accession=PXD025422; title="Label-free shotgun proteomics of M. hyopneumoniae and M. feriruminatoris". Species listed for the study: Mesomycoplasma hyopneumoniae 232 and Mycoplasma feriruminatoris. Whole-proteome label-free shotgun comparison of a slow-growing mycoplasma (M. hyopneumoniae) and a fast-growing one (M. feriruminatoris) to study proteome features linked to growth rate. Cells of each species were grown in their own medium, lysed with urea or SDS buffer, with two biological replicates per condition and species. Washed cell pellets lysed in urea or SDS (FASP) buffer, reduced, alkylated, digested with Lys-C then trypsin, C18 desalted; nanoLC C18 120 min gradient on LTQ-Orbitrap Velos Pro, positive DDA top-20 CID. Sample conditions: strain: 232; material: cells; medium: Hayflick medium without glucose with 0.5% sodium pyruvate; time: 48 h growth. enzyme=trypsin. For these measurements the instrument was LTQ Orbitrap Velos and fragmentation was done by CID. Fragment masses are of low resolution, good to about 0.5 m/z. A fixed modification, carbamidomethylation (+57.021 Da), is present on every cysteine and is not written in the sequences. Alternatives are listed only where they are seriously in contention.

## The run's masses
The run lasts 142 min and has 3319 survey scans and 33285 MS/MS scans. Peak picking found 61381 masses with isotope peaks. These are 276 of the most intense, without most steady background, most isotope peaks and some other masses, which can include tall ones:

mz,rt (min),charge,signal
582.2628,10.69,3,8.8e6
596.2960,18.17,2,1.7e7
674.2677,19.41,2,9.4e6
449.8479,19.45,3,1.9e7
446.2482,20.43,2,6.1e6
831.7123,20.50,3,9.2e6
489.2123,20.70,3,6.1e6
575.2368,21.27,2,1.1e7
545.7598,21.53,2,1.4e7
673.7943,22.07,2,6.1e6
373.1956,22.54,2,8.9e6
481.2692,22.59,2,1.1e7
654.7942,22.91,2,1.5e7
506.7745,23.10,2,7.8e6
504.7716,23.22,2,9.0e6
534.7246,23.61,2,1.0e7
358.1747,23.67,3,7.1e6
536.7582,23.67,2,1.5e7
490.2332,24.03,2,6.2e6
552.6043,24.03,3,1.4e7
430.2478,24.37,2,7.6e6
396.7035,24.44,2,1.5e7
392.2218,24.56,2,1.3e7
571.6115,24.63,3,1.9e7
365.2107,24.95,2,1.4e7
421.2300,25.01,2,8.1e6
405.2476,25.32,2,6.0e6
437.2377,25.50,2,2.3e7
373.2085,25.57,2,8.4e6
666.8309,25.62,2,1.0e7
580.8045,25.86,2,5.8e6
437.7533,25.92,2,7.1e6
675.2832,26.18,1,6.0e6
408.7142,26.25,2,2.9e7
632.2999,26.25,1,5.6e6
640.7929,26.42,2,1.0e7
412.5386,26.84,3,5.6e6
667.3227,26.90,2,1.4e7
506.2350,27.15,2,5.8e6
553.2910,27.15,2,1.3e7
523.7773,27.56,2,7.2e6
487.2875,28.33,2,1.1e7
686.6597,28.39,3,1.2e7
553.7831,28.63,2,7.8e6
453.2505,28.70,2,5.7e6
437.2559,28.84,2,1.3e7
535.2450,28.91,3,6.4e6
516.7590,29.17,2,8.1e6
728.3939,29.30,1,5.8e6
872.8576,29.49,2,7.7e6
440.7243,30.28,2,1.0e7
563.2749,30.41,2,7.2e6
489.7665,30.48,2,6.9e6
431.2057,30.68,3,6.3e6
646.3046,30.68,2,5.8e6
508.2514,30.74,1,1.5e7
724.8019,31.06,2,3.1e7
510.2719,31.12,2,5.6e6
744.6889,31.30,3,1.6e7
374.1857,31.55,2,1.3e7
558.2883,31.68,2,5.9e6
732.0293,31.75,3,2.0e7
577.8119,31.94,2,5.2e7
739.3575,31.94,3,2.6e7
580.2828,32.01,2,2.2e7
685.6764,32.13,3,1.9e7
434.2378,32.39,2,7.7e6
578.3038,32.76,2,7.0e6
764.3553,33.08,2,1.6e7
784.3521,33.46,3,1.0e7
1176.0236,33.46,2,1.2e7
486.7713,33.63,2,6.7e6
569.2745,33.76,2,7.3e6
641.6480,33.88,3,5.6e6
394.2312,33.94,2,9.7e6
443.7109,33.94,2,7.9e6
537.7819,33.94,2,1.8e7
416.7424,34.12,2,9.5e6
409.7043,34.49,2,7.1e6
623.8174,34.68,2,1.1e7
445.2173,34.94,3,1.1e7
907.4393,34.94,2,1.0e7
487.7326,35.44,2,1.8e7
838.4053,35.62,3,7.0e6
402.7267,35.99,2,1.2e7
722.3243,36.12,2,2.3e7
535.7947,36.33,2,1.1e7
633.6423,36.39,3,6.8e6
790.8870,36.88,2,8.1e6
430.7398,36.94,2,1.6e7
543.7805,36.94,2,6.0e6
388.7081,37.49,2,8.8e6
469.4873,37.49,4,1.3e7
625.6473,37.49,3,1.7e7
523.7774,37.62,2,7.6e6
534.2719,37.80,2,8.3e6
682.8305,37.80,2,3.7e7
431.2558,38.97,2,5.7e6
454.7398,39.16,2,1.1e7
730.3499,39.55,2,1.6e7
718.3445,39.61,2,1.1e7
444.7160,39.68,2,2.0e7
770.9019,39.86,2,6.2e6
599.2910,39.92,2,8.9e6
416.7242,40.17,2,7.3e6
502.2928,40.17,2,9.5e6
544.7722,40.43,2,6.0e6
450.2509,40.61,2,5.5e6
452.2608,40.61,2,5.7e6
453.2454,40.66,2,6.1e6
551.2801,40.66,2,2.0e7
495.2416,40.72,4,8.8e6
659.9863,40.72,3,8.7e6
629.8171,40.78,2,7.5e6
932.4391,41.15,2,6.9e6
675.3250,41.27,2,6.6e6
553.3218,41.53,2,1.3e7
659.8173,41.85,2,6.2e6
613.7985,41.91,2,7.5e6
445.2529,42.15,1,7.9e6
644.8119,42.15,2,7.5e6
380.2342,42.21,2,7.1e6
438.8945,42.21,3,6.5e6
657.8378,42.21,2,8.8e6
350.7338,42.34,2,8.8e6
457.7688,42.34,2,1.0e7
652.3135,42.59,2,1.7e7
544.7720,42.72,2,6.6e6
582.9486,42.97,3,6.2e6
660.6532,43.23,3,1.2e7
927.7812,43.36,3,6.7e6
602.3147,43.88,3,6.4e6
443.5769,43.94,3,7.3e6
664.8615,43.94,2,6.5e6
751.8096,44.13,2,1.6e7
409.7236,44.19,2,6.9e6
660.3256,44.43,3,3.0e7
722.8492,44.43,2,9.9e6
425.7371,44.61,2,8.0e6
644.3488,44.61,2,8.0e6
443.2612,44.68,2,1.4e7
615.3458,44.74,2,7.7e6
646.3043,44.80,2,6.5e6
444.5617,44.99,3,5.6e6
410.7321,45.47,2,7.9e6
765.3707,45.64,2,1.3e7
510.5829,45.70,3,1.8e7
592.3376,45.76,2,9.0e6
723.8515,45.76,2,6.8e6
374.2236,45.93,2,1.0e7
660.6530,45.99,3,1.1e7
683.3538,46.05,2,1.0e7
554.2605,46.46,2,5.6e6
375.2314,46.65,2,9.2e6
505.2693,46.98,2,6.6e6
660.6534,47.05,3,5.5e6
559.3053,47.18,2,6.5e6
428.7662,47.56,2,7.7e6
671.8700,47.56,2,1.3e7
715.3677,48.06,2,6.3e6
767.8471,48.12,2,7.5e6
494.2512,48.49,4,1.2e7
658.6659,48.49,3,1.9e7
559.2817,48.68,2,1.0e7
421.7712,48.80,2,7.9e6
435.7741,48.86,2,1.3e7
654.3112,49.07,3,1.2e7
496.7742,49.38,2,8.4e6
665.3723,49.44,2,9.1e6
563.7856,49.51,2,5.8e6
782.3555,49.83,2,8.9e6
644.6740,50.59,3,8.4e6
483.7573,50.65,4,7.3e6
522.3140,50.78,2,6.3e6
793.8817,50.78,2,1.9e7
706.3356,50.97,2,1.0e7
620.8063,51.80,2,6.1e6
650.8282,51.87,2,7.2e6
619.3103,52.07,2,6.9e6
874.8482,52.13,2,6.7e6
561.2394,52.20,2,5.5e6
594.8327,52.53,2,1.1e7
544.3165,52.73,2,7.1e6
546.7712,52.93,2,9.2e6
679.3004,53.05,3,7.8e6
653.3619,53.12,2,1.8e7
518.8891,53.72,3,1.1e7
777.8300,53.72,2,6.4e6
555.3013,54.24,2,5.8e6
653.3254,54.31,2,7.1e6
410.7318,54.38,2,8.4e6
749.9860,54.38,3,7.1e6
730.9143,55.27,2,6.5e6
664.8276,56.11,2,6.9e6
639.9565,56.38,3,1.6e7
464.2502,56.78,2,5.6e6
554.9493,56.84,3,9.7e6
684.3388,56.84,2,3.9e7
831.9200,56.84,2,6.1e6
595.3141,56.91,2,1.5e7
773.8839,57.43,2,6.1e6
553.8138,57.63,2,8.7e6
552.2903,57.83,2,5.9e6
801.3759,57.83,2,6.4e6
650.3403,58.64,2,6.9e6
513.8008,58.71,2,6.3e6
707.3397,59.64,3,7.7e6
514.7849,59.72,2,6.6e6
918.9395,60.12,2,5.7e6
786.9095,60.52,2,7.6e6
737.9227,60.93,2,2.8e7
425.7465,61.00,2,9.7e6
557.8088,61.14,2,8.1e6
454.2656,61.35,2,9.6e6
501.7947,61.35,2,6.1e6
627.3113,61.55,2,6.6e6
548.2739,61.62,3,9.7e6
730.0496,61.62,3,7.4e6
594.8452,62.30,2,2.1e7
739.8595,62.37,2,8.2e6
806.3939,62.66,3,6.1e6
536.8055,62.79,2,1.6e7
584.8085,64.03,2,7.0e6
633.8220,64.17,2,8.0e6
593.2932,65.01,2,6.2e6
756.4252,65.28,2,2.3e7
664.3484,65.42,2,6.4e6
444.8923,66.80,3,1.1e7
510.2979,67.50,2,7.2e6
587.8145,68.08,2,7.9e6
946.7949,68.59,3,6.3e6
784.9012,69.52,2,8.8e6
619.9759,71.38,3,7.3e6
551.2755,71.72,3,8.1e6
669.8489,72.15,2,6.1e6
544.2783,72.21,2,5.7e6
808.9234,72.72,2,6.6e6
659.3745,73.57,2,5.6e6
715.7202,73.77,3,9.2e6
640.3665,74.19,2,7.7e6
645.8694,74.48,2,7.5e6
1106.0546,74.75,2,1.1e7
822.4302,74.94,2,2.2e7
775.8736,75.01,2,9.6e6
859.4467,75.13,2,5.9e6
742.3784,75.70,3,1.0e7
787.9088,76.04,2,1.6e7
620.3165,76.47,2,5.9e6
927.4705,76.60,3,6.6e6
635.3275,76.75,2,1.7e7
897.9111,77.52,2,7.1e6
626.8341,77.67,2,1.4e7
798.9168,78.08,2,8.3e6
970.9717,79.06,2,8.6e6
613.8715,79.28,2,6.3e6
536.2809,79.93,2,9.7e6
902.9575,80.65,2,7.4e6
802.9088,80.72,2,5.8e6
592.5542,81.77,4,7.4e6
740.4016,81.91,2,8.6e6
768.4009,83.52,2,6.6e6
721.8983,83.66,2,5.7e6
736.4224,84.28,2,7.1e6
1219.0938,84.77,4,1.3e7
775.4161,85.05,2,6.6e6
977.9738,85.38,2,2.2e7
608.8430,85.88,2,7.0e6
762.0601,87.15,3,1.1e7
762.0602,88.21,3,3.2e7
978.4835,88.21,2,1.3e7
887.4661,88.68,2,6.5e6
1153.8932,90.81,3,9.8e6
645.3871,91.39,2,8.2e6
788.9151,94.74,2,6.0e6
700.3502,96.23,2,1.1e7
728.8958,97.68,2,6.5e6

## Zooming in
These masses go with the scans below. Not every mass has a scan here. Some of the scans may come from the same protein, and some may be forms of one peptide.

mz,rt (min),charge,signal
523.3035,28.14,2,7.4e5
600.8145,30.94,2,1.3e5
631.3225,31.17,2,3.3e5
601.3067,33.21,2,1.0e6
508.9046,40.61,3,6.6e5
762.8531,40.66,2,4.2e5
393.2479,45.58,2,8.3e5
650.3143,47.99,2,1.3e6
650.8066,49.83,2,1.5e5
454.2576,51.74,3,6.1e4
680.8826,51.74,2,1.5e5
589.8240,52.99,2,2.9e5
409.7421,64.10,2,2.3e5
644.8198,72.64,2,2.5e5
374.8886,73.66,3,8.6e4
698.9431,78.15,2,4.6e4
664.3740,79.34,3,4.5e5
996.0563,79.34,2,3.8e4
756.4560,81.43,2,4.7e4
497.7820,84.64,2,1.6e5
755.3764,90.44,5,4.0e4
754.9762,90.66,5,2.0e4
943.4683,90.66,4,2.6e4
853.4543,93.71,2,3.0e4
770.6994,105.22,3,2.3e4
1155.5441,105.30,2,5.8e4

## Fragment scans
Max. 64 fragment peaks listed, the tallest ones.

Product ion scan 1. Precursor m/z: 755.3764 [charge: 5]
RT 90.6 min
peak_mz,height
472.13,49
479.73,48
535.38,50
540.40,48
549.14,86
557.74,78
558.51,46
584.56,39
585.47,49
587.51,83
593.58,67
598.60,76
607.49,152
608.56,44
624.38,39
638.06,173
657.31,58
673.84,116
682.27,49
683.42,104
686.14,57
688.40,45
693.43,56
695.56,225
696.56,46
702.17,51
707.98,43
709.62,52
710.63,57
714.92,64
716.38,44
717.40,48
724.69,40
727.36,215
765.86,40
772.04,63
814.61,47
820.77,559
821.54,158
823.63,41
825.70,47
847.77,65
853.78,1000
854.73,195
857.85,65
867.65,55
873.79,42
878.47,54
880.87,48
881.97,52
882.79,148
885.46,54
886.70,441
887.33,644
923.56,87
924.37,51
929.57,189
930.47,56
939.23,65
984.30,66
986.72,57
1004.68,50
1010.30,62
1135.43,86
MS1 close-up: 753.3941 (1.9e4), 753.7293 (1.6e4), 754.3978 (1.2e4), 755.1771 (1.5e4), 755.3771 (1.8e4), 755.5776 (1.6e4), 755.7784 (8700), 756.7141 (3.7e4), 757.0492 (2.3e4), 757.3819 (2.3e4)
Top hit: GGITQHTGAYQVVFQGHIINFIDTPGHEAFTQMR via the M+2 peak
Chance of being right: 0.60
Lower-ranked matches: GGITQHTGAYQVVFQGHIIN[Deamidated]FIDTPGHEAFTQMR via the M+1 peak, 0.15
The 1 Da shift has two readings: isotope or deamidation.
Fragment annotation for the leading candidate: 535.38 -> y4+; 682.27 -> y5+; 587.51 -> y10++; 638.06 -> y11++; 820.77 -> y21+++; 853.78 -> y22+++; 886.70 -> y23+++; 929.57 -> y24+++; 607.49 -> b12++; 1135.43 -> b21++; 695.56 -> y12++ or b7+

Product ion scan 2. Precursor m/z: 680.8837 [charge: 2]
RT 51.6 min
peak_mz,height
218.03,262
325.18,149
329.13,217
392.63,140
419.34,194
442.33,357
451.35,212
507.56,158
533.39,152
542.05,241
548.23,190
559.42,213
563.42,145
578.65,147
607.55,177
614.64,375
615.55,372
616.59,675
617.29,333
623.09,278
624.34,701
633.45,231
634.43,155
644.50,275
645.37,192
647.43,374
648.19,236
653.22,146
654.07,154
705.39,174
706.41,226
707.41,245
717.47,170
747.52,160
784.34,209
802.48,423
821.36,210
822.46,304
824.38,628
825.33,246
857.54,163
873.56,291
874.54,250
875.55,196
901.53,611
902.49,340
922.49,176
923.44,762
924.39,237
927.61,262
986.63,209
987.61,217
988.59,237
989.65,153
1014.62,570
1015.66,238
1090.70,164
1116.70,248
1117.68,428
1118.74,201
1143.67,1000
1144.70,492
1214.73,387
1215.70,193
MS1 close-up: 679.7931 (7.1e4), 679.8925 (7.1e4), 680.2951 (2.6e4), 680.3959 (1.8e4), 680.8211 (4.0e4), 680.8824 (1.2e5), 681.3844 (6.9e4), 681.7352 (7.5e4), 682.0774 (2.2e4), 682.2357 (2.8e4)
Top hit: NRYPIGTVIEAK
Chance of being right: 0.99
Fragment annotation: 559.42 -> y5+; 717.47 -> y7+; 927.61 -> y9+; 1090.70 -> y10+; 624.34 -> y11++; 644.50 -> b5+; 802.48 -> b7+; 901.53 -> b8+; 451.35 -> b8++; 1014.62 -> b9+; 1143.67 -> b10+; 1214.73 -> b11+; 873.56 -> a8+; 986.63 -> a9+; 442.33 -> y4-H2O+ or b8-H2O++; 902.49 -> b8+ isotope; 1015.66 -> b9+ isotope; 1144.70 -> b10+ isotope; 1215.70 -> b11+ isotope

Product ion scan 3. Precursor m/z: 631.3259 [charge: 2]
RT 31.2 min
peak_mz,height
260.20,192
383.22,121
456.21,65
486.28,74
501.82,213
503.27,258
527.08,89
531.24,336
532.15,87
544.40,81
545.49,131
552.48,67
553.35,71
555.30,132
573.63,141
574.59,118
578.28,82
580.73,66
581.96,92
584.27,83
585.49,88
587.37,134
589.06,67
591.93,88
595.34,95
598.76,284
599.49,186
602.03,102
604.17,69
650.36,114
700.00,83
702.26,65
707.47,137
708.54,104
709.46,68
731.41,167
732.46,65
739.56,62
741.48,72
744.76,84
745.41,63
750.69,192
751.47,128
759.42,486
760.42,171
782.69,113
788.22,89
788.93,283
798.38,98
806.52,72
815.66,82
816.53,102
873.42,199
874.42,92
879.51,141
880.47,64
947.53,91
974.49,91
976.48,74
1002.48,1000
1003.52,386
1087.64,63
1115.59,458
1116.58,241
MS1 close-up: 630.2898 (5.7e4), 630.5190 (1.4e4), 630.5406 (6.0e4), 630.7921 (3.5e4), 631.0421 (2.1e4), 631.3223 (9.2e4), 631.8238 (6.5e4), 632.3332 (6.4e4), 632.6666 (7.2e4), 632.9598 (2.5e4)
Top hit: ASRSEVENELK
Chance of being right: 0.90
Fragment annotation: 260.20 -> y2+; 503.27 -> y4+; 731.41 -> y6+; 947.53 -> y8+; 552.48 -> y9++; 531.24 -> b5+; 759.42 -> b7+; 873.42 -> b8+; 1002.48 -> b9+; 1115.59 -> b10+; 486.28 -> y4-NH3+; 741.48 -> b7-H2O+; 974.49 -> a9+; 1087.64 -> a10+; 532.15 -> b5+ isotope; 732.46 -> y6+ isotope; 760.42 -> b7+ isotope; 874.42 -> b8+ isotope; 1003.52 -> b9+ isotope; 1116.58 -> b10+ isotope

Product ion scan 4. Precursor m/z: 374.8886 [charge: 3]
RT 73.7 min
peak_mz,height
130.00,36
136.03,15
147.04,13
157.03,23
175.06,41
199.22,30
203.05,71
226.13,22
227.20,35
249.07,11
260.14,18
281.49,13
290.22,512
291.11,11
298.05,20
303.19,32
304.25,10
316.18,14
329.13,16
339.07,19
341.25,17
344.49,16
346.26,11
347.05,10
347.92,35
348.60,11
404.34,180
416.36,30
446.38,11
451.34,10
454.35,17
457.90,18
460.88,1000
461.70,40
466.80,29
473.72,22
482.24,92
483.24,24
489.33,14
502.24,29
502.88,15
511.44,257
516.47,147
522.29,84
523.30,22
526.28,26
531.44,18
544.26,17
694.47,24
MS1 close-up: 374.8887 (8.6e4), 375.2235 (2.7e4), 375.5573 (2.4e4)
Top hit: TTLLDYIRK
Chance of being right: 0.99
Fragment annotation: 303.19 -> y2+; 416.36 -> y3+; 290.22 -> y4++; 694.47 -> y5+; 347.92 -> y5++; 404.34 -> y6++; 460.88 -> y7++; 511.44 -> y8++; 203.05 -> b2+; 526.28 -> b5-H2O+; 175.06 -> a2+

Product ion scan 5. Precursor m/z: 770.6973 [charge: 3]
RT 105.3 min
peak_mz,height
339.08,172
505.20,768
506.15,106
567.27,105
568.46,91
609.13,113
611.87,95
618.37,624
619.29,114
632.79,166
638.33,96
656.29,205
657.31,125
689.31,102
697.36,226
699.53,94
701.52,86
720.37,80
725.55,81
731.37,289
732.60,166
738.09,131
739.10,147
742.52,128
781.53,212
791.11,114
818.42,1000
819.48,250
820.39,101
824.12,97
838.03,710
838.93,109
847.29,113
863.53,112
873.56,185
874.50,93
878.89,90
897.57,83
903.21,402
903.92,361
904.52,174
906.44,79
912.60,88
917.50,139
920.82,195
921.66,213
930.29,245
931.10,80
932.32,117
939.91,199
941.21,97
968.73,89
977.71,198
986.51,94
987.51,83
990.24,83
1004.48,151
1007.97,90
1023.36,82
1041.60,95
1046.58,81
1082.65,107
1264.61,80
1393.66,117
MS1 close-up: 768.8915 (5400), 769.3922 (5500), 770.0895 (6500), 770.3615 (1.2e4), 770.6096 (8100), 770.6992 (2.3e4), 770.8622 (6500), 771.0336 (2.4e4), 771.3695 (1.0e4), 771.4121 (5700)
Top hit: EVQIDASNFMEEVSILDQDK
Chance of being right: 0.99
Fragment annotation: 505.20 -> y4+; 618.37 -> y5+; 731.37 -> y6+; 818.42 -> y7+; 917.50 -> y8+; 1046.58 -> y9+; 863.53 -> y15++; 920.82 -> y16++; 977.71 -> y17++; 1041.60 -> y18++; 656.29 -> b6+; 1004.48 -> b9+; 1264.61 -> b11+; 632.79 -> b11++; 1393.66 -> b12+; 697.36 -> b12++; 903.21 -> b16++; 567.27 -> b5-H2O+; 638.33 -> b6-H2O+; 986.51 -> b9-H2O+; 781.53 -> b14-H2O++; 838.03 -> b15-H2O++; 506.15 -> y4+ isotope; 619.29 -> y5+ isotope; 819.48 -> y7+ isotope

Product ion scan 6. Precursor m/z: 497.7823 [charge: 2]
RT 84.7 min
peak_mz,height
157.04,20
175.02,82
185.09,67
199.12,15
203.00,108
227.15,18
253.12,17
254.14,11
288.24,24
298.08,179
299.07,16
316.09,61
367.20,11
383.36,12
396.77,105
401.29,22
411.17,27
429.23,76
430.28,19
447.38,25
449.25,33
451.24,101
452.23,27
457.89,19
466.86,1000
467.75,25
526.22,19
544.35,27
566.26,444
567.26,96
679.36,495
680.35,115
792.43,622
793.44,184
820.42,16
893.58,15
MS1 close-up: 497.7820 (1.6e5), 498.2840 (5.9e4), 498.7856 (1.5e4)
Relative to scan 4, the neutral mass is about 128.09 Da lighter. The peaks in common include scan 4's b2+. Moved by the same mass, divided by the ion's charge: that scan's y5+ to 566.26 (y4+ here), y7++ to 396.77 (y6++ here), y8++ to 447.38 (y7++ here).
Top hit: TTLLDYIR
Chance of being right: 0.99
Fragment annotation: 451.24 -> y3+; 566.26 -> y4+; 679.36 -> y5+; 792.43 -> y6+; 396.77 -> y6++; 447.38 -> y7++; 203.00 -> b2+; 316.09 -> b3+; 429.23 -> b4+; 544.35 -> b5+; 820.42 -> b7+; 157.04 -> y1-H2O+; 185.09 -> b2-H2O+; 298.08 -> b3-H2O+; 411.17 -> b4-H2O+; 526.22 -> b5-H2O+; 401.29 -> a4+; 175.02 -> y1+ or a2+; 430.28 -> b4+ isotope; 452.23 -> y3+ isotope; 567.26 -> y4+ isotope; 680.35 -> y5+ isotope; 793.44 -> y6+ isotope

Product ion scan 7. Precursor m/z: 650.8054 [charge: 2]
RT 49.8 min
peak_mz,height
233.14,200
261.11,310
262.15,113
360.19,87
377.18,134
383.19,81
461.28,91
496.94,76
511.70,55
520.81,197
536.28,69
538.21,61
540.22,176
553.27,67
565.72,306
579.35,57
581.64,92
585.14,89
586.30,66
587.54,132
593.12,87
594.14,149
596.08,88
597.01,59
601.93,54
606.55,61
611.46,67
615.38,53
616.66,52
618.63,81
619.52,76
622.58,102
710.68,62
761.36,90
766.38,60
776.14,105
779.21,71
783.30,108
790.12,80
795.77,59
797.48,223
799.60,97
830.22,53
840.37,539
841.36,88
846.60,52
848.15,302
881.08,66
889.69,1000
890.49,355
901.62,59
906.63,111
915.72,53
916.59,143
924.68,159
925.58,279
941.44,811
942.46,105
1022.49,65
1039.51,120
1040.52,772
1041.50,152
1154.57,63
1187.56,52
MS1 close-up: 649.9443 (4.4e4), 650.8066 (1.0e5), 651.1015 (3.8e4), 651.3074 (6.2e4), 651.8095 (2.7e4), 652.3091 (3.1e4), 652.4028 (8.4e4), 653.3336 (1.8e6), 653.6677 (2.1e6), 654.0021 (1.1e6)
Top hit: IFVTGQDYN[Deamidated]DK
Chance of being right: 0.99
Fragment annotation: 262.15 -> y2+; 377.18 -> y3+; 540.22 -> y4+; 783.30 -> y6+; 840.37 -> y7+; 941.44 -> y8+; 1040.52 -> y9+; 520.81 -> y9++; 1187.56 -> y10+; 261.11 -> b2+; 461.28 -> b4+; 761.36 -> b7+; 1039.51 -> b9+; 1154.57 -> b10+; 766.38 -> y6-NH3+; 383.19 -> y6-H2O++; 233.14 -> a2+; 360.19 -> b3+ or y3-NH3+; 841.36 -> y7+ isotope; 942.46 -> y8+ isotope; 1041.50 -> y9+ isotope

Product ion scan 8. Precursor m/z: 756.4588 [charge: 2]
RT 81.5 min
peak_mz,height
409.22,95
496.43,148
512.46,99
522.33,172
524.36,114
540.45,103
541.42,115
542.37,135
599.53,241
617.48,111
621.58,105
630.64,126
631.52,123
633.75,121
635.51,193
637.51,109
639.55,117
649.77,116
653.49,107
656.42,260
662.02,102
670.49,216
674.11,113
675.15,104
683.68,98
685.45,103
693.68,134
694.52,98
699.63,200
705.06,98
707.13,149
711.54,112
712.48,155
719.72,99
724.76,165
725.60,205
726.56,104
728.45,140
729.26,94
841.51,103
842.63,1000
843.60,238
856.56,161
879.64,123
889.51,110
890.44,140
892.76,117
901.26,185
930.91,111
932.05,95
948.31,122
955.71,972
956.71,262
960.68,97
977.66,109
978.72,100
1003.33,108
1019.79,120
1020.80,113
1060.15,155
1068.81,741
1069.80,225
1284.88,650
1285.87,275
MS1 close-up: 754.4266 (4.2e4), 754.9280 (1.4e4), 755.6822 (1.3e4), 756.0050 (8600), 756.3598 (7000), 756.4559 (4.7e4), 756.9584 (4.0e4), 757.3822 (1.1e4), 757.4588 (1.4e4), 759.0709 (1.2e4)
Top hit: NIN[Deamidated]TILVSPVIVTK
Chance of being right: 0.70
Fragment annotation: 656.42 -> y6+; 842.63 -> y8+; 955.71 -> y9+; 1068.81 -> y10+; 1284.88 -> y12+; 699.63 -> y13++; 670.49 -> b6+; 856.56 -> b8+; 541.42 -> y5-H2O+; 653.49 -> b6-NH3+; 843.60 -> y8+ isotope; 956.71 -> y9+ isotope; 1069.80 -> y10+ isotope; 1285.87 -> y12+ isotope

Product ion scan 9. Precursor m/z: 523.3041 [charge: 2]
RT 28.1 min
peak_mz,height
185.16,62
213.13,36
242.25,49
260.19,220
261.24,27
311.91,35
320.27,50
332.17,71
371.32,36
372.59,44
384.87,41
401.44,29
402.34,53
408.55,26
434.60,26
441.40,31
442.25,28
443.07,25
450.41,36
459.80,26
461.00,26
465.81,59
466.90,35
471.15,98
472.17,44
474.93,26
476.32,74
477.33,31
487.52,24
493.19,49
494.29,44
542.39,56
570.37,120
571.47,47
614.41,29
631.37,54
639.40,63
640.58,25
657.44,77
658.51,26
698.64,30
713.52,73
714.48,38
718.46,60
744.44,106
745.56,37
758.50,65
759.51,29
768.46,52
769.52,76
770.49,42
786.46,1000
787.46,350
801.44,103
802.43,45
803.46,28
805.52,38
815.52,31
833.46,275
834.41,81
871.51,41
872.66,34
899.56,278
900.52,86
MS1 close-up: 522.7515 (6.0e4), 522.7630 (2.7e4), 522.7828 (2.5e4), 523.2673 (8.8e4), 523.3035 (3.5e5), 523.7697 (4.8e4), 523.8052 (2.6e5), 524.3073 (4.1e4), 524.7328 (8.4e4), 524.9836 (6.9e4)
Top hit: RISNVSEIK
Chance of being right: 0.95
Fragment annotation: 260.19 -> y2+; 476.32 -> y4+; 471.15 -> b4+; 570.37 -> b5+; 657.44 -> b6+; 786.46 -> b7+; 899.56 -> b8+; 371.32 -> y3-H2O+; 639.40 -> b6-H2O+; 768.46 -> b7-H2O+; 769.52 -> b7-NH3+; 542.39 -> a5+; 477.33 -> y4+ isotope; 571.47 -> b5+ isotope; 640.58 -> b6-H2O+ isotope; 658.51 -> b6+ isotope; 770.49 -> b7-NH3+ isotope; 787.46 -> b7+ isotope; 900.52 -> b8+ isotope

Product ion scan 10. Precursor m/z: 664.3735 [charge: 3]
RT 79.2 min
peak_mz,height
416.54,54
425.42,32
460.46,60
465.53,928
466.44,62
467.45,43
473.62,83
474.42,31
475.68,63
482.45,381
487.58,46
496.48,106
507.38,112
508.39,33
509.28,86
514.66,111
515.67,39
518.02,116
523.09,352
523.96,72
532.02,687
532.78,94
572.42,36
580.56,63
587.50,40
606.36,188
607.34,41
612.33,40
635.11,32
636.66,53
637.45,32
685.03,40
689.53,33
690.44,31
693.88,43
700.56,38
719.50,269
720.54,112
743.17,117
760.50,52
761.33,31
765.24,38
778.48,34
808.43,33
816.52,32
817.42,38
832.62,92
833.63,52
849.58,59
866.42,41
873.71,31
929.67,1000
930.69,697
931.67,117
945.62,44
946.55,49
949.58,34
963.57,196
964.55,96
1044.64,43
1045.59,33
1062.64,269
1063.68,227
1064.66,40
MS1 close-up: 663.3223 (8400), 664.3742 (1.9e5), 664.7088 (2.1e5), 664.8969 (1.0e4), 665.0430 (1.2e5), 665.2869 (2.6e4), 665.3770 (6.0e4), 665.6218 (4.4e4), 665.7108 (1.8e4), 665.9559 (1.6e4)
Top hit: EAINHAAAANVPIIVFVNK
Chance of being right: 0.99
Fragment annotation: 507.38 -> y4+; 606.36 -> y5+; 719.50 -> y6+; 832.62 -> y7+; 929.67 -> y8+; 465.53 -> y8++; 778.48 -> b8+; 849.58 -> b9+; 425.42 -> b9++; 963.57 -> b10+; 482.45 -> b10++; 1062.64 -> b11+; 532.02 -> b11++; 743.17 -> b15++; 816.52 -> b16++; 1044.64 -> b11-H2O+; 523.09 -> b11-H2O++; 508.39 -> y4+ isotope; 607.34 -> y5+ isotope; 720.54 -> y6+ isotope; 833.63 -> y7+ isotope; 930.69 -> y8+ isotope; 964.55 -> b10+ isotope; 1063.68 -> b11+ isotope

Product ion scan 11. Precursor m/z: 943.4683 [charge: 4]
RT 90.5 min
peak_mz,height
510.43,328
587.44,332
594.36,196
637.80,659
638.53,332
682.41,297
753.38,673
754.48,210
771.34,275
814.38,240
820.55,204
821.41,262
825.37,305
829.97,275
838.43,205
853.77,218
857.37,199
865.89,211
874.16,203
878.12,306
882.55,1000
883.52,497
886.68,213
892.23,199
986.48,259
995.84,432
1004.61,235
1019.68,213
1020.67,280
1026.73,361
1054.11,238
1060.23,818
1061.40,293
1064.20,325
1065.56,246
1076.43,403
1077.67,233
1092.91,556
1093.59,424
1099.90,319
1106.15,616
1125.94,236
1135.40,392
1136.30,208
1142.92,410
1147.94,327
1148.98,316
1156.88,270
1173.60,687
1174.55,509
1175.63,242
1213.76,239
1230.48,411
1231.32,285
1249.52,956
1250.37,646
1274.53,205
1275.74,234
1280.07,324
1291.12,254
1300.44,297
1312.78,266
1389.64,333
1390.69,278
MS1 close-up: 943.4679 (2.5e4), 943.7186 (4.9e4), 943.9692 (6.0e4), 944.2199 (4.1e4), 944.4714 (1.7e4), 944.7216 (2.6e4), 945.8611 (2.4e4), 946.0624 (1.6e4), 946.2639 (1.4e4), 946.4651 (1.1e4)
Top hit: GGITQHTGAYQVVFQGHIINFIDTPGHEAFTQMR
Chance of being right: 0.99
Fragment annotation: 682.41 -> y5+; 753.38 -> y6+; 510.43 -> y8++; 1076.43 -> y9+; 1173.60 -> y10+; 587.44 -> y10++; 1274.53 -> y11+; 637.80 -> y11++; 1389.64 -> y12+; 825.37 -> y14++; 995.84 -> y17++; 1064.20 -> y18++; 1092.91 -> y19++; 1156.88 -> y20++; 1230.48 -> y21++; 820.55 -> y21+++; 1280.07 -> y22++; 853.77 -> y22+++; 886.68 -> y23+++; 1060.23 -> y28+++; 594.36 -> b6+; 986.48 -> b10+; 1312.78 -> b13+; 1004.61 -> b19++; 1135.40 -> b21++; 1249.52 -> b23++; 1291.12 -> b24-NH3++ or b24-H2O++; 754.48 -> y6+ isotope; 1174.55 -> y10+ isotope; 1390.69 -> y12+ isotope

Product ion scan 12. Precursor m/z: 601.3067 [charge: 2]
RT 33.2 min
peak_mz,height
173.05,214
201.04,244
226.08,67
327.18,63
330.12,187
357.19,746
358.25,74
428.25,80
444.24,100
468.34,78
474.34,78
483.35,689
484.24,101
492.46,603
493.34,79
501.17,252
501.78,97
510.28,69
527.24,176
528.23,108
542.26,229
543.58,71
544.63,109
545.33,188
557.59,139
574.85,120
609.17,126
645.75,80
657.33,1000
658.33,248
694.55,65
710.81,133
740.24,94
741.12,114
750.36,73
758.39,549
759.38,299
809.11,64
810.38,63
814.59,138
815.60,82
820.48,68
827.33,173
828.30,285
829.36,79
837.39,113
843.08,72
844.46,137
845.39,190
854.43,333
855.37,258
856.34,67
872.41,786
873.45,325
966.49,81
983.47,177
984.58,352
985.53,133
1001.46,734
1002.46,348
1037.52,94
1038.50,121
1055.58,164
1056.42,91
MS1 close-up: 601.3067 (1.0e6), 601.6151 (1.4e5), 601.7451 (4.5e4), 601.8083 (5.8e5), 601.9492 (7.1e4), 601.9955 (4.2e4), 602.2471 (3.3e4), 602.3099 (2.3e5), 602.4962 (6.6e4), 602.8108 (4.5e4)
Top hit: SLENTN[Deamidated]GQPIK
Chance of being right: 0.95
Fragment annotation: 357.19 -> y3+; 542.26 -> y5+; 657.33 -> y6+; 758.39 -> y7+; 872.41 -> y8+; 1001.46 -> y9+; 501.17 -> y9++; 201.04 -> b2+; 330.12 -> b3+; 444.24 -> b4+; 545.33 -> b5+; 845.39 -> b8+; 1055.58 -> b10+; 468.34 -> y4-NH3+; 983.47 -> y9-H2O+; 527.24 -> b5-H2O+; 827.33 -> b8-H2O+; 828.30 -> b8-NH3+; 1037.52 -> b10-H2O+; 1038.50 -> b10-NH3+; 173.05 -> a2+; 358.25 -> y3+ isotope; 658.33 -> y6+ isotope; 759.38 -> y7+ isotope; 829.36 -> b8-NH3+ isotope; 873.45 -> y8+ isotope; 1002.46 -> y9+ isotope; 1056.42 -> b10+ isotope

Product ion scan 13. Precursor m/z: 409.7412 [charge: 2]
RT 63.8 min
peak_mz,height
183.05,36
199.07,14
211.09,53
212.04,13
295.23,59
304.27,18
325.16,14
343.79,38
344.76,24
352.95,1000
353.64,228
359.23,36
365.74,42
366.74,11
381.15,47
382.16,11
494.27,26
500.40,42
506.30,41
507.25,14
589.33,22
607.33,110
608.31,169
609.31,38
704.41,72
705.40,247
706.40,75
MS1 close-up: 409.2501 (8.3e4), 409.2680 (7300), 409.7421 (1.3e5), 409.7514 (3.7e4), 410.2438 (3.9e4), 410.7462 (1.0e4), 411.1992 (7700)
Top hit: LPNISFK
Chance of being right: 0.80
Fragment annotation: 381.15 -> y3+; 494.27 -> y4+; 608.31 -> y5+; 705.40 -> y6+; 352.95 -> y6++; 211.09 -> b2+; 325.16 -> b3+; 183.05 -> a2+; 382.16 -> y3+ isotope; 609.31 -> y5+ isotope; 706.40 -> y6+ isotope

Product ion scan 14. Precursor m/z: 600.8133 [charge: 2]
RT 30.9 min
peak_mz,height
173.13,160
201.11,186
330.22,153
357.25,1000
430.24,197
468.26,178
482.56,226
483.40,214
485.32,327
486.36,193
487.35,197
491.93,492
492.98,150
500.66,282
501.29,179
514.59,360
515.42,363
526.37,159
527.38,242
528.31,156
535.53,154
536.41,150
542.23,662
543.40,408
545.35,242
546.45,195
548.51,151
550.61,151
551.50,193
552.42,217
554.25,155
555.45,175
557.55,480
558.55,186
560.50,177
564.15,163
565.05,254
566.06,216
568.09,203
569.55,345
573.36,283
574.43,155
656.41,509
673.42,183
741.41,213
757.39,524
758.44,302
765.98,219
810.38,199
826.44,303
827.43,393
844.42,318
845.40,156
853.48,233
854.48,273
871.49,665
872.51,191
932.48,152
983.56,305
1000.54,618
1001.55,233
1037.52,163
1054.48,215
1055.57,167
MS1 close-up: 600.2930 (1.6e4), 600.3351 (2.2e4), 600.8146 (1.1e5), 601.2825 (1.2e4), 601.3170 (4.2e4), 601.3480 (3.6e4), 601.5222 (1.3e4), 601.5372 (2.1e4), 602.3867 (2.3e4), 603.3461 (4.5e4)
Relative to scan 12, this peptide measures about 0.99 Da lighter. Recurring here: scan 12's b2+, b3+, b5+, y3+ and y5+.
Top hit: SLENTNGQPIK
Chance of being right: 0.99
Fragment annotation: 357.25 -> y3+; 485.32 -> y4+; 542.23 -> y5+; 656.41 -> y6+; 757.39 -> y7+; 871.49 -> y8+; 1000.54 -> y9+; 557.55 -> y10++; 201.11 -> b2+; 330.22 -> b3+; 545.35 -> b5+; 844.42 -> b8+; 1054.48 -> b10+; 468.26 -> y4-NH3+; 853.48 -> y8-H2O+; 854.48 -> y8-NH3+; 826.44 -> b8-H2O+; 1037.52 -> b10-NH3+; 173.13 -> a2+; 758.44 -> y7+ isotope; 845.40 -> b8+ isotope; 872.51 -> y8+ isotope; 1001.55 -> y9+ isotope; 1055.57 -> b10+ isotope

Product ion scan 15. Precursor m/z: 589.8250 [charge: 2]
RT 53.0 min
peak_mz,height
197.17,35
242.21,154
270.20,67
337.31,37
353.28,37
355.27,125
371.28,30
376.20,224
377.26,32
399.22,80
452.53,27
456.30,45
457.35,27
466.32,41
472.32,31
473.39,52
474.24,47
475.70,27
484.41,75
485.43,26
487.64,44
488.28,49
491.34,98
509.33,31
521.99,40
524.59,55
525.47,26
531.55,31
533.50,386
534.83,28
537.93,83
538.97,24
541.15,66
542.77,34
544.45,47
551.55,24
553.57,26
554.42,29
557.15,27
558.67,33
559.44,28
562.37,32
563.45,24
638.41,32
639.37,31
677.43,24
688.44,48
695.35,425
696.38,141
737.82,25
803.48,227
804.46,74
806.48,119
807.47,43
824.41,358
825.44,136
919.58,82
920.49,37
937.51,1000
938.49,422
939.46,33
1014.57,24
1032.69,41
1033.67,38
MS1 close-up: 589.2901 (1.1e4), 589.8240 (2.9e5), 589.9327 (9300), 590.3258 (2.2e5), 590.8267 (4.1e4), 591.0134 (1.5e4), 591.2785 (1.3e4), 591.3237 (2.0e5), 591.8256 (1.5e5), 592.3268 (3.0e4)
Top hit: LKLEGFDTQK
Chance of being right: 0.99
Fragment annotation: 376.20 -> y3+; 491.34 -> y4+; 638.41 -> y5+; 695.35 -> y6+; 824.41 -> y7+; 937.51 -> y8+; 533.50 -> y9++; 242.21 -> b2+; 355.27 -> b3+; 484.41 -> b4+; 688.44 -> b6+; 803.48 -> b7+; 1032.69 -> b9+; 677.43 -> y6-H2O+; 806.48 -> y7-H2O+; 337.31 -> b3-H2O+; 466.32 -> b4-H2O+; 1014.57 -> b9-H2O+; 456.30 -> a4+; 377.26 -> y3+ isotope; 485.43 -> b4+ isotope; 696.38 -> y6+ isotope; 804.46 -> b7+ isotope; 825.44 -> y7+ isotope; 938.49 -> y8+ isotope

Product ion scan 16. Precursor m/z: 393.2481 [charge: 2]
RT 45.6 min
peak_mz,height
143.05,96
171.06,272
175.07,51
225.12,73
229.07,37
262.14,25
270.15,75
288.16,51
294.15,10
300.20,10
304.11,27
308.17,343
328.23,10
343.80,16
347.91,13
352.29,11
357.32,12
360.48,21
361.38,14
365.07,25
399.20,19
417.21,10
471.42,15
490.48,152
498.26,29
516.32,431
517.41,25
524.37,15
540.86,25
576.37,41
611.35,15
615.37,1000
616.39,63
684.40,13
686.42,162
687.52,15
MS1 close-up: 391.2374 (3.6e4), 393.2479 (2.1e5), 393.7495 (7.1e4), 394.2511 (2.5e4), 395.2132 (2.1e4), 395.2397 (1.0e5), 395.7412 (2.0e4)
Top hit: VAVEVLR
Chance of being right: 0.99
Fragment annotation: 175.07 -> y1+; 288.16 -> y2+; 516.32 -> y4+; 615.37 -> y5+; 308.17 -> y5++; 686.42 -> y6+; 171.06 -> b2+; 399.20 -> b4+; 611.35 -> b6+; 143.05 -> a2+; 517.41 -> y4+ isotope; 616.39 -> y5+ isotope; 687.52 -> y6+ isotope

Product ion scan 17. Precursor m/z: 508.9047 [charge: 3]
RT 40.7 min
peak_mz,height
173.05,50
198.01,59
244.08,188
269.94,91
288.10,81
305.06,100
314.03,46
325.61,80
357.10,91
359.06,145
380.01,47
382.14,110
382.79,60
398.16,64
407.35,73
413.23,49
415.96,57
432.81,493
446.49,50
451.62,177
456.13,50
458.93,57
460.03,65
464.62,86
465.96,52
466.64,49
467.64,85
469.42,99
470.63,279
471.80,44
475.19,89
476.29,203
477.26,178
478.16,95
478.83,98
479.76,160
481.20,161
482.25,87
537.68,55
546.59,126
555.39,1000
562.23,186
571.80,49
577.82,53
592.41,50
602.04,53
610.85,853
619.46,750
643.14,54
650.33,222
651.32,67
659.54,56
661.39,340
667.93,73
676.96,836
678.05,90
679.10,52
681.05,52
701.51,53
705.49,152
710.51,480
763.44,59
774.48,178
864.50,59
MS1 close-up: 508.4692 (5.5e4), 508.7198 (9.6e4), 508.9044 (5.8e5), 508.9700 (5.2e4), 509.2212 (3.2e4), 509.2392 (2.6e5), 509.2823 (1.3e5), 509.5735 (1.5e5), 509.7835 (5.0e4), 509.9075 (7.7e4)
Top hit: DGDQNMTIYKPDK
Chance of being right: 0.99
Fragment annotation: 359.06 -> y3+; 650.33 -> y5+; 763.44 -> y6+; 864.50 -> y7+; 432.81 -> y7++; 555.39 -> y9++; 619.46 -> y10++; 676.96 -> y11++; 451.62 -> y11+++; 705.49 -> y12++; 470.63 -> y12+++; 173.05 -> b2+; 288.10 -> b3+; 661.39 -> b6+; 398.16 -> b4-H2O+; 244.08 -> y2-H2O+ or y4++; 651.32 -> y5+ isotope

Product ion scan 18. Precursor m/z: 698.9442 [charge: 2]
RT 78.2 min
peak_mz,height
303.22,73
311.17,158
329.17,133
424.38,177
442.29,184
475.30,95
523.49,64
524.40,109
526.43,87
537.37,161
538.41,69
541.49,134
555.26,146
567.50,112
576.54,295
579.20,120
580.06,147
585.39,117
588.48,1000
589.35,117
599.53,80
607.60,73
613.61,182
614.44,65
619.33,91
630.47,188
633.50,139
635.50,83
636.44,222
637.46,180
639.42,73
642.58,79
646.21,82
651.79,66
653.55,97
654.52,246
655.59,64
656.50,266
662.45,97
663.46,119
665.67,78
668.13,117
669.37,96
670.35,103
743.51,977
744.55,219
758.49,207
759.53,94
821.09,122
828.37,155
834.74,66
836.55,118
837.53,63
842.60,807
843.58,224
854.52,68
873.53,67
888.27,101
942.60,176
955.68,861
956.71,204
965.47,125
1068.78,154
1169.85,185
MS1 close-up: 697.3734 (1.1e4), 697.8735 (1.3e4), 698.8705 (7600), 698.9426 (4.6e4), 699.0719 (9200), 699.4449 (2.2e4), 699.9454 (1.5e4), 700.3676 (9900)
Top hit: INTILVSPVIVTK
Chance of being right: 0.99
Fragment annotation: 656.50 -> y6+; 743.51 -> y7+; 842.60 -> y8+; 955.68 -> y9+; 1068.78 -> y10+; 1169.85 -> y11+; 585.39 -> y11++; 642.58 -> y12++; 329.17 -> b3+; 442.29 -> b4+; 555.26 -> b5+; 654.52 -> b6+; 639.42 -> y6-NH3+; 311.17 -> b3-H2O+; 424.38 -> b4-H2O+; 537.37 -> b5-H2O+; 636.44 -> b6-H2O+; 655.59 -> b6+ isotope; 744.55 -> y7+ isotope; 843.58 -> y8+ isotope; 956.71 -> y9+ isotope

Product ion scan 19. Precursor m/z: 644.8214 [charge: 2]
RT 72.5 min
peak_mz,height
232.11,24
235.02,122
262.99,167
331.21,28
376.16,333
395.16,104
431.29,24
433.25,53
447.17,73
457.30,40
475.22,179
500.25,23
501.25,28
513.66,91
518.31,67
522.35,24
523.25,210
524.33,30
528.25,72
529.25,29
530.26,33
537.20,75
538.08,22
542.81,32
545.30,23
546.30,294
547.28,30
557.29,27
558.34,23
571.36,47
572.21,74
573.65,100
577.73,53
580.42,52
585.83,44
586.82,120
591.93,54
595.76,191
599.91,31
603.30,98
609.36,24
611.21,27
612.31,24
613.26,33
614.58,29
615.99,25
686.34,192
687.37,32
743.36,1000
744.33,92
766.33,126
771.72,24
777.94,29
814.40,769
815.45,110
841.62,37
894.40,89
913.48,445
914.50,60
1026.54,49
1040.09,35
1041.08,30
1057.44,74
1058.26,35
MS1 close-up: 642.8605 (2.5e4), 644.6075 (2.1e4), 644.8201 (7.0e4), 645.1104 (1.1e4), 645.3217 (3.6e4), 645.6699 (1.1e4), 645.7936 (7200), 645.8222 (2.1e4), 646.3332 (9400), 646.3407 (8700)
Top hit: DFIVAGYQYGR
Chance of being right: 0.99
Fragment annotation: 232.11 -> y2+; 395.16 -> y3+; 523.25 -> y4+; 686.34 -> y5+; 743.36 -> y6+; 814.40 -> y7+; 913.48 -> y8+; 1026.54 -> y9+; 513.66 -> y9++; 262.99 -> b2+; 376.16 -> b3+; 475.22 -> b4+; 546.30 -> b5+; 603.30 -> b6+; 766.33 -> b7+; 894.40 -> b8+; 1057.44 -> b9+; 528.25 -> b5-H2O+; 235.02 -> a2+; 447.17 -> a4+; 518.31 -> a5+; 524.33 -> y4+ isotope; 529.25 -> b5-H2O+ isotope; 547.28 -> b5+ isotope; 687.37 -> y5+ isotope; 744.33 -> y6+ isotope; 815.45 -> y7+ isotope; 914.50 -> y8+ isotope; 1058.26 -> b9+ isotope

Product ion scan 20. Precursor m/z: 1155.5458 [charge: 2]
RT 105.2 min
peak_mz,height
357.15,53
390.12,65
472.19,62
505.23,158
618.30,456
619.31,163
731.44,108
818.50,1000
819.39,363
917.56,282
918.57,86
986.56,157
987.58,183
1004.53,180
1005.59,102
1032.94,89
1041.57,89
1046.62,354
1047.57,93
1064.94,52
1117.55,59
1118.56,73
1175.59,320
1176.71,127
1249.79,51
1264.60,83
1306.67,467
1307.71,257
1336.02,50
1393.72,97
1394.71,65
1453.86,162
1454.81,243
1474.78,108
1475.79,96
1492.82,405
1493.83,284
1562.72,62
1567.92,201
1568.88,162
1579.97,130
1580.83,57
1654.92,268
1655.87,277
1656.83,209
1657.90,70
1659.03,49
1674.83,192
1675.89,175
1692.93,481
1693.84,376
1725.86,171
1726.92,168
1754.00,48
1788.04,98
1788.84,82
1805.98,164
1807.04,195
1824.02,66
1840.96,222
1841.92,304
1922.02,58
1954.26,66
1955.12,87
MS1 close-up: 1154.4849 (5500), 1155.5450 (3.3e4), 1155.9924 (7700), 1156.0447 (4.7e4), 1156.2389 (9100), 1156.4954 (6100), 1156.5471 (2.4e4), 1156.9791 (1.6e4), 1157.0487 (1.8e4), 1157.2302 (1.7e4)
Same neutral mass as scan 5, in a different charge state and at about the same time. The peaks in common include that scan's b12+, y4+, y5+, y6+, y7+, y8+, y9+ and y18++.
Top hit: EVQIDASNFMEEVSILDQDK
Chance of being right: 0.99
Fragment annotation: 390.12 -> y3+; 505.23 -> y4+; 618.30 -> y5+; 731.44 -> y6+; 818.50 -> y7+; 917.56 -> y8+; 1046.62 -> y9+; 1175.59 -> y10+; 1306.67 -> y11+; 1453.86 -> y12+; 1567.92 -> y13+; 1654.92 -> y14+; 1725.86 -> y15+; 1840.96 -> y16+; 1041.57 -> y18++; 357.15 -> b3+; 1004.53 -> b9+; 1264.60 -> b11+; 1393.72 -> b12+; 1492.82 -> b13+; 1579.97 -> b14+; 1692.93 -> b15+; 1805.98 -> b16+; 1824.02 -> y16-NH3+; 986.56 -> b9-H2O+; 987.58 -> b9-NH3+; 1117.55 -> b10-H2O+; 1118.56 -> b10-NH3+; 1474.78 -> b13-H2O+; 1562.72 -> b14-NH3+; 1674.83 -> b15-H2O+; 1788.04 -> b16-H2O+; 619.31 -> y5+ isotope; 819.39 -> y7+ isotope; 918.57 -> y8+ isotope; 1005.59 -> b9+ isotope; 1047.57 -> y9+ isotope; 1176.71 -> y10+ isotope; 1307.71 -> y11+ isotope; 1394.71 -> b12+ isotope; 1493.83 -> b13+ isotope; 1568.88 -> y13+ isotope; 1580.83 -> b14+ isotope; 1655.87 -> y14+ isotope; 1693.84 -> b15+ isotope; 1726.92 -> y15+ isotope; 1788.84 -> b16-H2O+ isotope; 1807.04 -> b16+ isotope; 1841.92 -> y16+ isotope

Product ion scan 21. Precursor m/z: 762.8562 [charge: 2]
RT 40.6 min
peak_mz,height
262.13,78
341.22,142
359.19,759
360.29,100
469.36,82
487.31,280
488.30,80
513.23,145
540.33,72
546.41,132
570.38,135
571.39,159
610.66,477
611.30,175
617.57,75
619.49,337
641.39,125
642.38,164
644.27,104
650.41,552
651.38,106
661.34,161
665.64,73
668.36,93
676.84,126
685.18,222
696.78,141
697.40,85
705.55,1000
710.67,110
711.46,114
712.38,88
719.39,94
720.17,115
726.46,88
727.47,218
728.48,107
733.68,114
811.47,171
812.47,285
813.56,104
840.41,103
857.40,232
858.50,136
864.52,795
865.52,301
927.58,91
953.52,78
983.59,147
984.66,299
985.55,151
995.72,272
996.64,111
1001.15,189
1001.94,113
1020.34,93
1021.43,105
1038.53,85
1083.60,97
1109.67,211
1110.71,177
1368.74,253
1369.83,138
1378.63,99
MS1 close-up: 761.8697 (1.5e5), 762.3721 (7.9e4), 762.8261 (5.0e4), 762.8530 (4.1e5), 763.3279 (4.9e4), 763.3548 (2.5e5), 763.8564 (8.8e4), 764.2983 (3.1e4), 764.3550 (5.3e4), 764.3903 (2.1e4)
Same neutral mass as scan 17, at another charge and at about the same time. Shared peaks include that scan's b6+, y3+, y5+, y7+, y10++, y11++ and y12++.
Top hit: DGDQNMTIYKPDK
Chance of being right: 0.99
Fragment annotation: 262.13 -> y2+; 359.19 -> y3+; 487.31 -> y4+; 650.41 -> y5+; 864.52 -> y7+; 995.72 -> y8+; 1109.67 -> y9+; 619.49 -> y10++; 676.84 -> y11++; 705.55 -> y12++; 661.34 -> b6+; 1038.53 -> b9+; 1378.63 -> b12+; 341.22 -> y3-H2O+; 469.36 -> y4-H2O+; 513.23 -> b5-NH3+; 644.27 -> b6-NH3+; 857.40 -> b8-H2O+; 1020.34 -> b9-H2O+; 1021.43 -> b9-NH3+; 360.29 -> y3+ isotope; 488.30 -> y4+ isotope; 651.38 -> y5+ isotope; 858.50 -> b8-H2O+ isotope; 865.52 -> y7+ isotope; 996.64 -> y8+ isotope; 1110.71 -> y9+ isotope

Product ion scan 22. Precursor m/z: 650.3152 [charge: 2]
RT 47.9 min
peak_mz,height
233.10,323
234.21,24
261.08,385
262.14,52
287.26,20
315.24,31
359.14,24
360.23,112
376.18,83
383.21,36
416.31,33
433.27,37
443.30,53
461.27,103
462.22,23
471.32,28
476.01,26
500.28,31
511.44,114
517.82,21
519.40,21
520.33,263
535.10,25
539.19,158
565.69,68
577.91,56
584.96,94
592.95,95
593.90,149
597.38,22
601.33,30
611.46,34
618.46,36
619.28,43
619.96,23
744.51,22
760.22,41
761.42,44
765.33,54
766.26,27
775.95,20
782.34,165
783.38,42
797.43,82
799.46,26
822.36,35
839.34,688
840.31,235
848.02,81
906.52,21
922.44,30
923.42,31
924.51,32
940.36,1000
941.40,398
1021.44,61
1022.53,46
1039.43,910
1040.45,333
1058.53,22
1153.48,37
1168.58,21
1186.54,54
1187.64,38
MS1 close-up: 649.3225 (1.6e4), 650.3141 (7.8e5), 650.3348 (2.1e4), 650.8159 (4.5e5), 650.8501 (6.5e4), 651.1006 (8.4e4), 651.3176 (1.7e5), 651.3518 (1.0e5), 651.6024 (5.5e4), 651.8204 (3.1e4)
Against scan 7, the neutral mass is about 0.98 Da lighter. Shared peaks include scan 7's b2+, b4+, b7+, y2+ and y9++.
Top hit: IFVTGQDYNDK
Chance of being right: 0.99
Fragment annotation: 262.14 -> y2+; 376.18 -> y3+; 539.19 -> y4+; 782.34 -> y6+; 839.34 -> y7+; 940.36 -> y8+; 1039.43 -> y9+; 520.33 -> y9++; 1186.54 -> y10+; 593.90 -> y10++; 261.08 -> b2+; 360.23 -> b3+; 461.27 -> b4+; 761.42 -> b7+; 924.51 -> b8+; 1153.48 -> b10+; 359.14 -> y3-NH3+; 765.33 -> y6-NH3+; 822.36 -> y7-NH3+; 922.44 -> y8-H2O+; 923.42 -> y8-NH3+; 511.44 -> y9-H2O++; 1168.58 -> y10-H2O+; 584.96 -> y10-H2O++; 443.30 -> b4-H2O+; 500.28 -> b5-H2O+; 906.52 -> b8-H2O+; 233.10 -> a2+; 433.27 -> a4+; 462.22 -> b4+ isotope; 766.26 -> y6-NH3+ isotope; 783.38 -> y6+ isotope; 840.31 -> y7+ isotope; 941.40 -> y8+ isotope; 1040.45 -> y9+ isotope; 1187.64 -> y10+ isotope

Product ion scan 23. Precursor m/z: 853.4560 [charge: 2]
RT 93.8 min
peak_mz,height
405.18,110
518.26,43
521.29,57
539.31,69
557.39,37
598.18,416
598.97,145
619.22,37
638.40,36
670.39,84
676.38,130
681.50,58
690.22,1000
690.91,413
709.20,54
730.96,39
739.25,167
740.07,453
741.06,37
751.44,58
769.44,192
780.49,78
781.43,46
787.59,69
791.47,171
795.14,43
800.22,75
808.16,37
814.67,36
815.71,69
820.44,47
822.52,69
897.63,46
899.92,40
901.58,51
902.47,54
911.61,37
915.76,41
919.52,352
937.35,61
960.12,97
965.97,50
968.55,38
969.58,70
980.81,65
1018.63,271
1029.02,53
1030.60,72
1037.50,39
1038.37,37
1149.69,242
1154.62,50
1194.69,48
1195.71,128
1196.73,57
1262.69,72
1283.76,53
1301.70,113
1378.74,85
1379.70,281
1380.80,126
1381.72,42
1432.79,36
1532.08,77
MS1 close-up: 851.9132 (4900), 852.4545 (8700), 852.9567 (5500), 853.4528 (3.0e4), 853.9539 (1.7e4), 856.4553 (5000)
Top hit: GTIATLMVQN[Deamidated]GTLMVR
Chance of being right: 0.99
Fragment annotation: 405.18 -> y3+; 518.26 -> y4+; 676.38 -> y6+; 791.47 -> y7+; 919.52 -> y8+; 1018.63 -> y9+; 1149.69 -> y10+; 1262.69 -> y11+; 557.39 -> b6+; 787.59 -> b8+; 1030.60 -> b10+; 1301.70 -> b13+; 1432.79 -> b14+; 901.58 -> y8-H2O+; 902.47 -> y8-NH3+; 539.31 -> b6-H2O+; 670.39 -> b7-H2O+; 769.44 -> b8-H2O+; 897.63 -> b9-H2O+; 1283.76 -> b13-H2O+

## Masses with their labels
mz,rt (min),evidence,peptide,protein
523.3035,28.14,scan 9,RISNVSEIK,infB
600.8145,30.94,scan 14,SLENTNGQPIK,infB
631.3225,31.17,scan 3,ASRSEVENELK,p46
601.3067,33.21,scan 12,SLENTN[Deamidated]GQPIK,infB
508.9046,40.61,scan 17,DGDQNMTIYKPDK,p46
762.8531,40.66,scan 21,DGDQNMTIYKPDK,p46
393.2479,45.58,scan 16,VAVEVLR,p46
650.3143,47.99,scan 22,IFVTGQDYNDK,p46
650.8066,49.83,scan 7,IFVTGQDYN[Deamidated]DK,p46
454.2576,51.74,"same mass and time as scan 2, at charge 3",NRYPIGTVIEAK,infB
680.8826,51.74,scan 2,NRYPIGTVIEAK,infB
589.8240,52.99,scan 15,LKLEGFDTQK,p46
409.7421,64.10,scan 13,LPNISFK (uncertain),"p46, if the peptide is right"
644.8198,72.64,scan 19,DFIVAGYQYGR,infB
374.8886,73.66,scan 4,TTLLDYIRK,infB
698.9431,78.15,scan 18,INTILVSPVIVTK,p46
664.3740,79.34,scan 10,EAINHAAAANVPIIVFVNK,infB
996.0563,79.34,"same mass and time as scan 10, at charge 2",EAINHAAAANVPIIVFVNK,infB
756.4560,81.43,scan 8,NIN[Deamidated]TILVSPVIVTK (uncertain),"p46, if the peptide is right"
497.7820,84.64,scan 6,TTLLDYIR,infB
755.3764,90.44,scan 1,GGITQHTGAYQVVFQGHIINFIDTPGHEAFTQMR via the M+2 peak (uncertain),"infB, if the peptide is right"
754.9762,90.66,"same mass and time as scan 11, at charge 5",GGITQHTGAYQVVFQGHIINFIDTPGHEAFTQMR,infB
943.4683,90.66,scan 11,GGITQHTGAYQVVFQGHIINFIDTPGHEAFTQMR,infB
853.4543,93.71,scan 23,GTIATLMVQN[Deamidated]GTLMVR,infB
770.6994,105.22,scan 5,EVQIDASNFMEEVSILDQDK,infB
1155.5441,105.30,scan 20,EVQIDASNFMEEVSILDQDK,infB

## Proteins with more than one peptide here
- Scans 2, 4, 5, 6, 9, 10, 11, 12, 14, 19, 20 and 23: 10 peptides of Translation initiation factor IF-2 (infB, Q5ZZV6, Mesomycoplasma hyopneumoniae). These scans cover residues 7-15, 88-107, 127-135, 144-177, 203-221, 284-295, 301-327 and 330-340 of its 599 residues. Scan 1 may belong here too.
- Scans 3, 7, 15, 16, 17, 18, 21 and 22: 6 peptides of 46 kDa surface antigen (p46, P0C0J7, Mesomycoplasma hyopneumoniae). These scans cover residues 305-325, 332-344, 349-355, 364-374 and 396-408 of its 416 residues. Scans 8 and 13 may belong here too.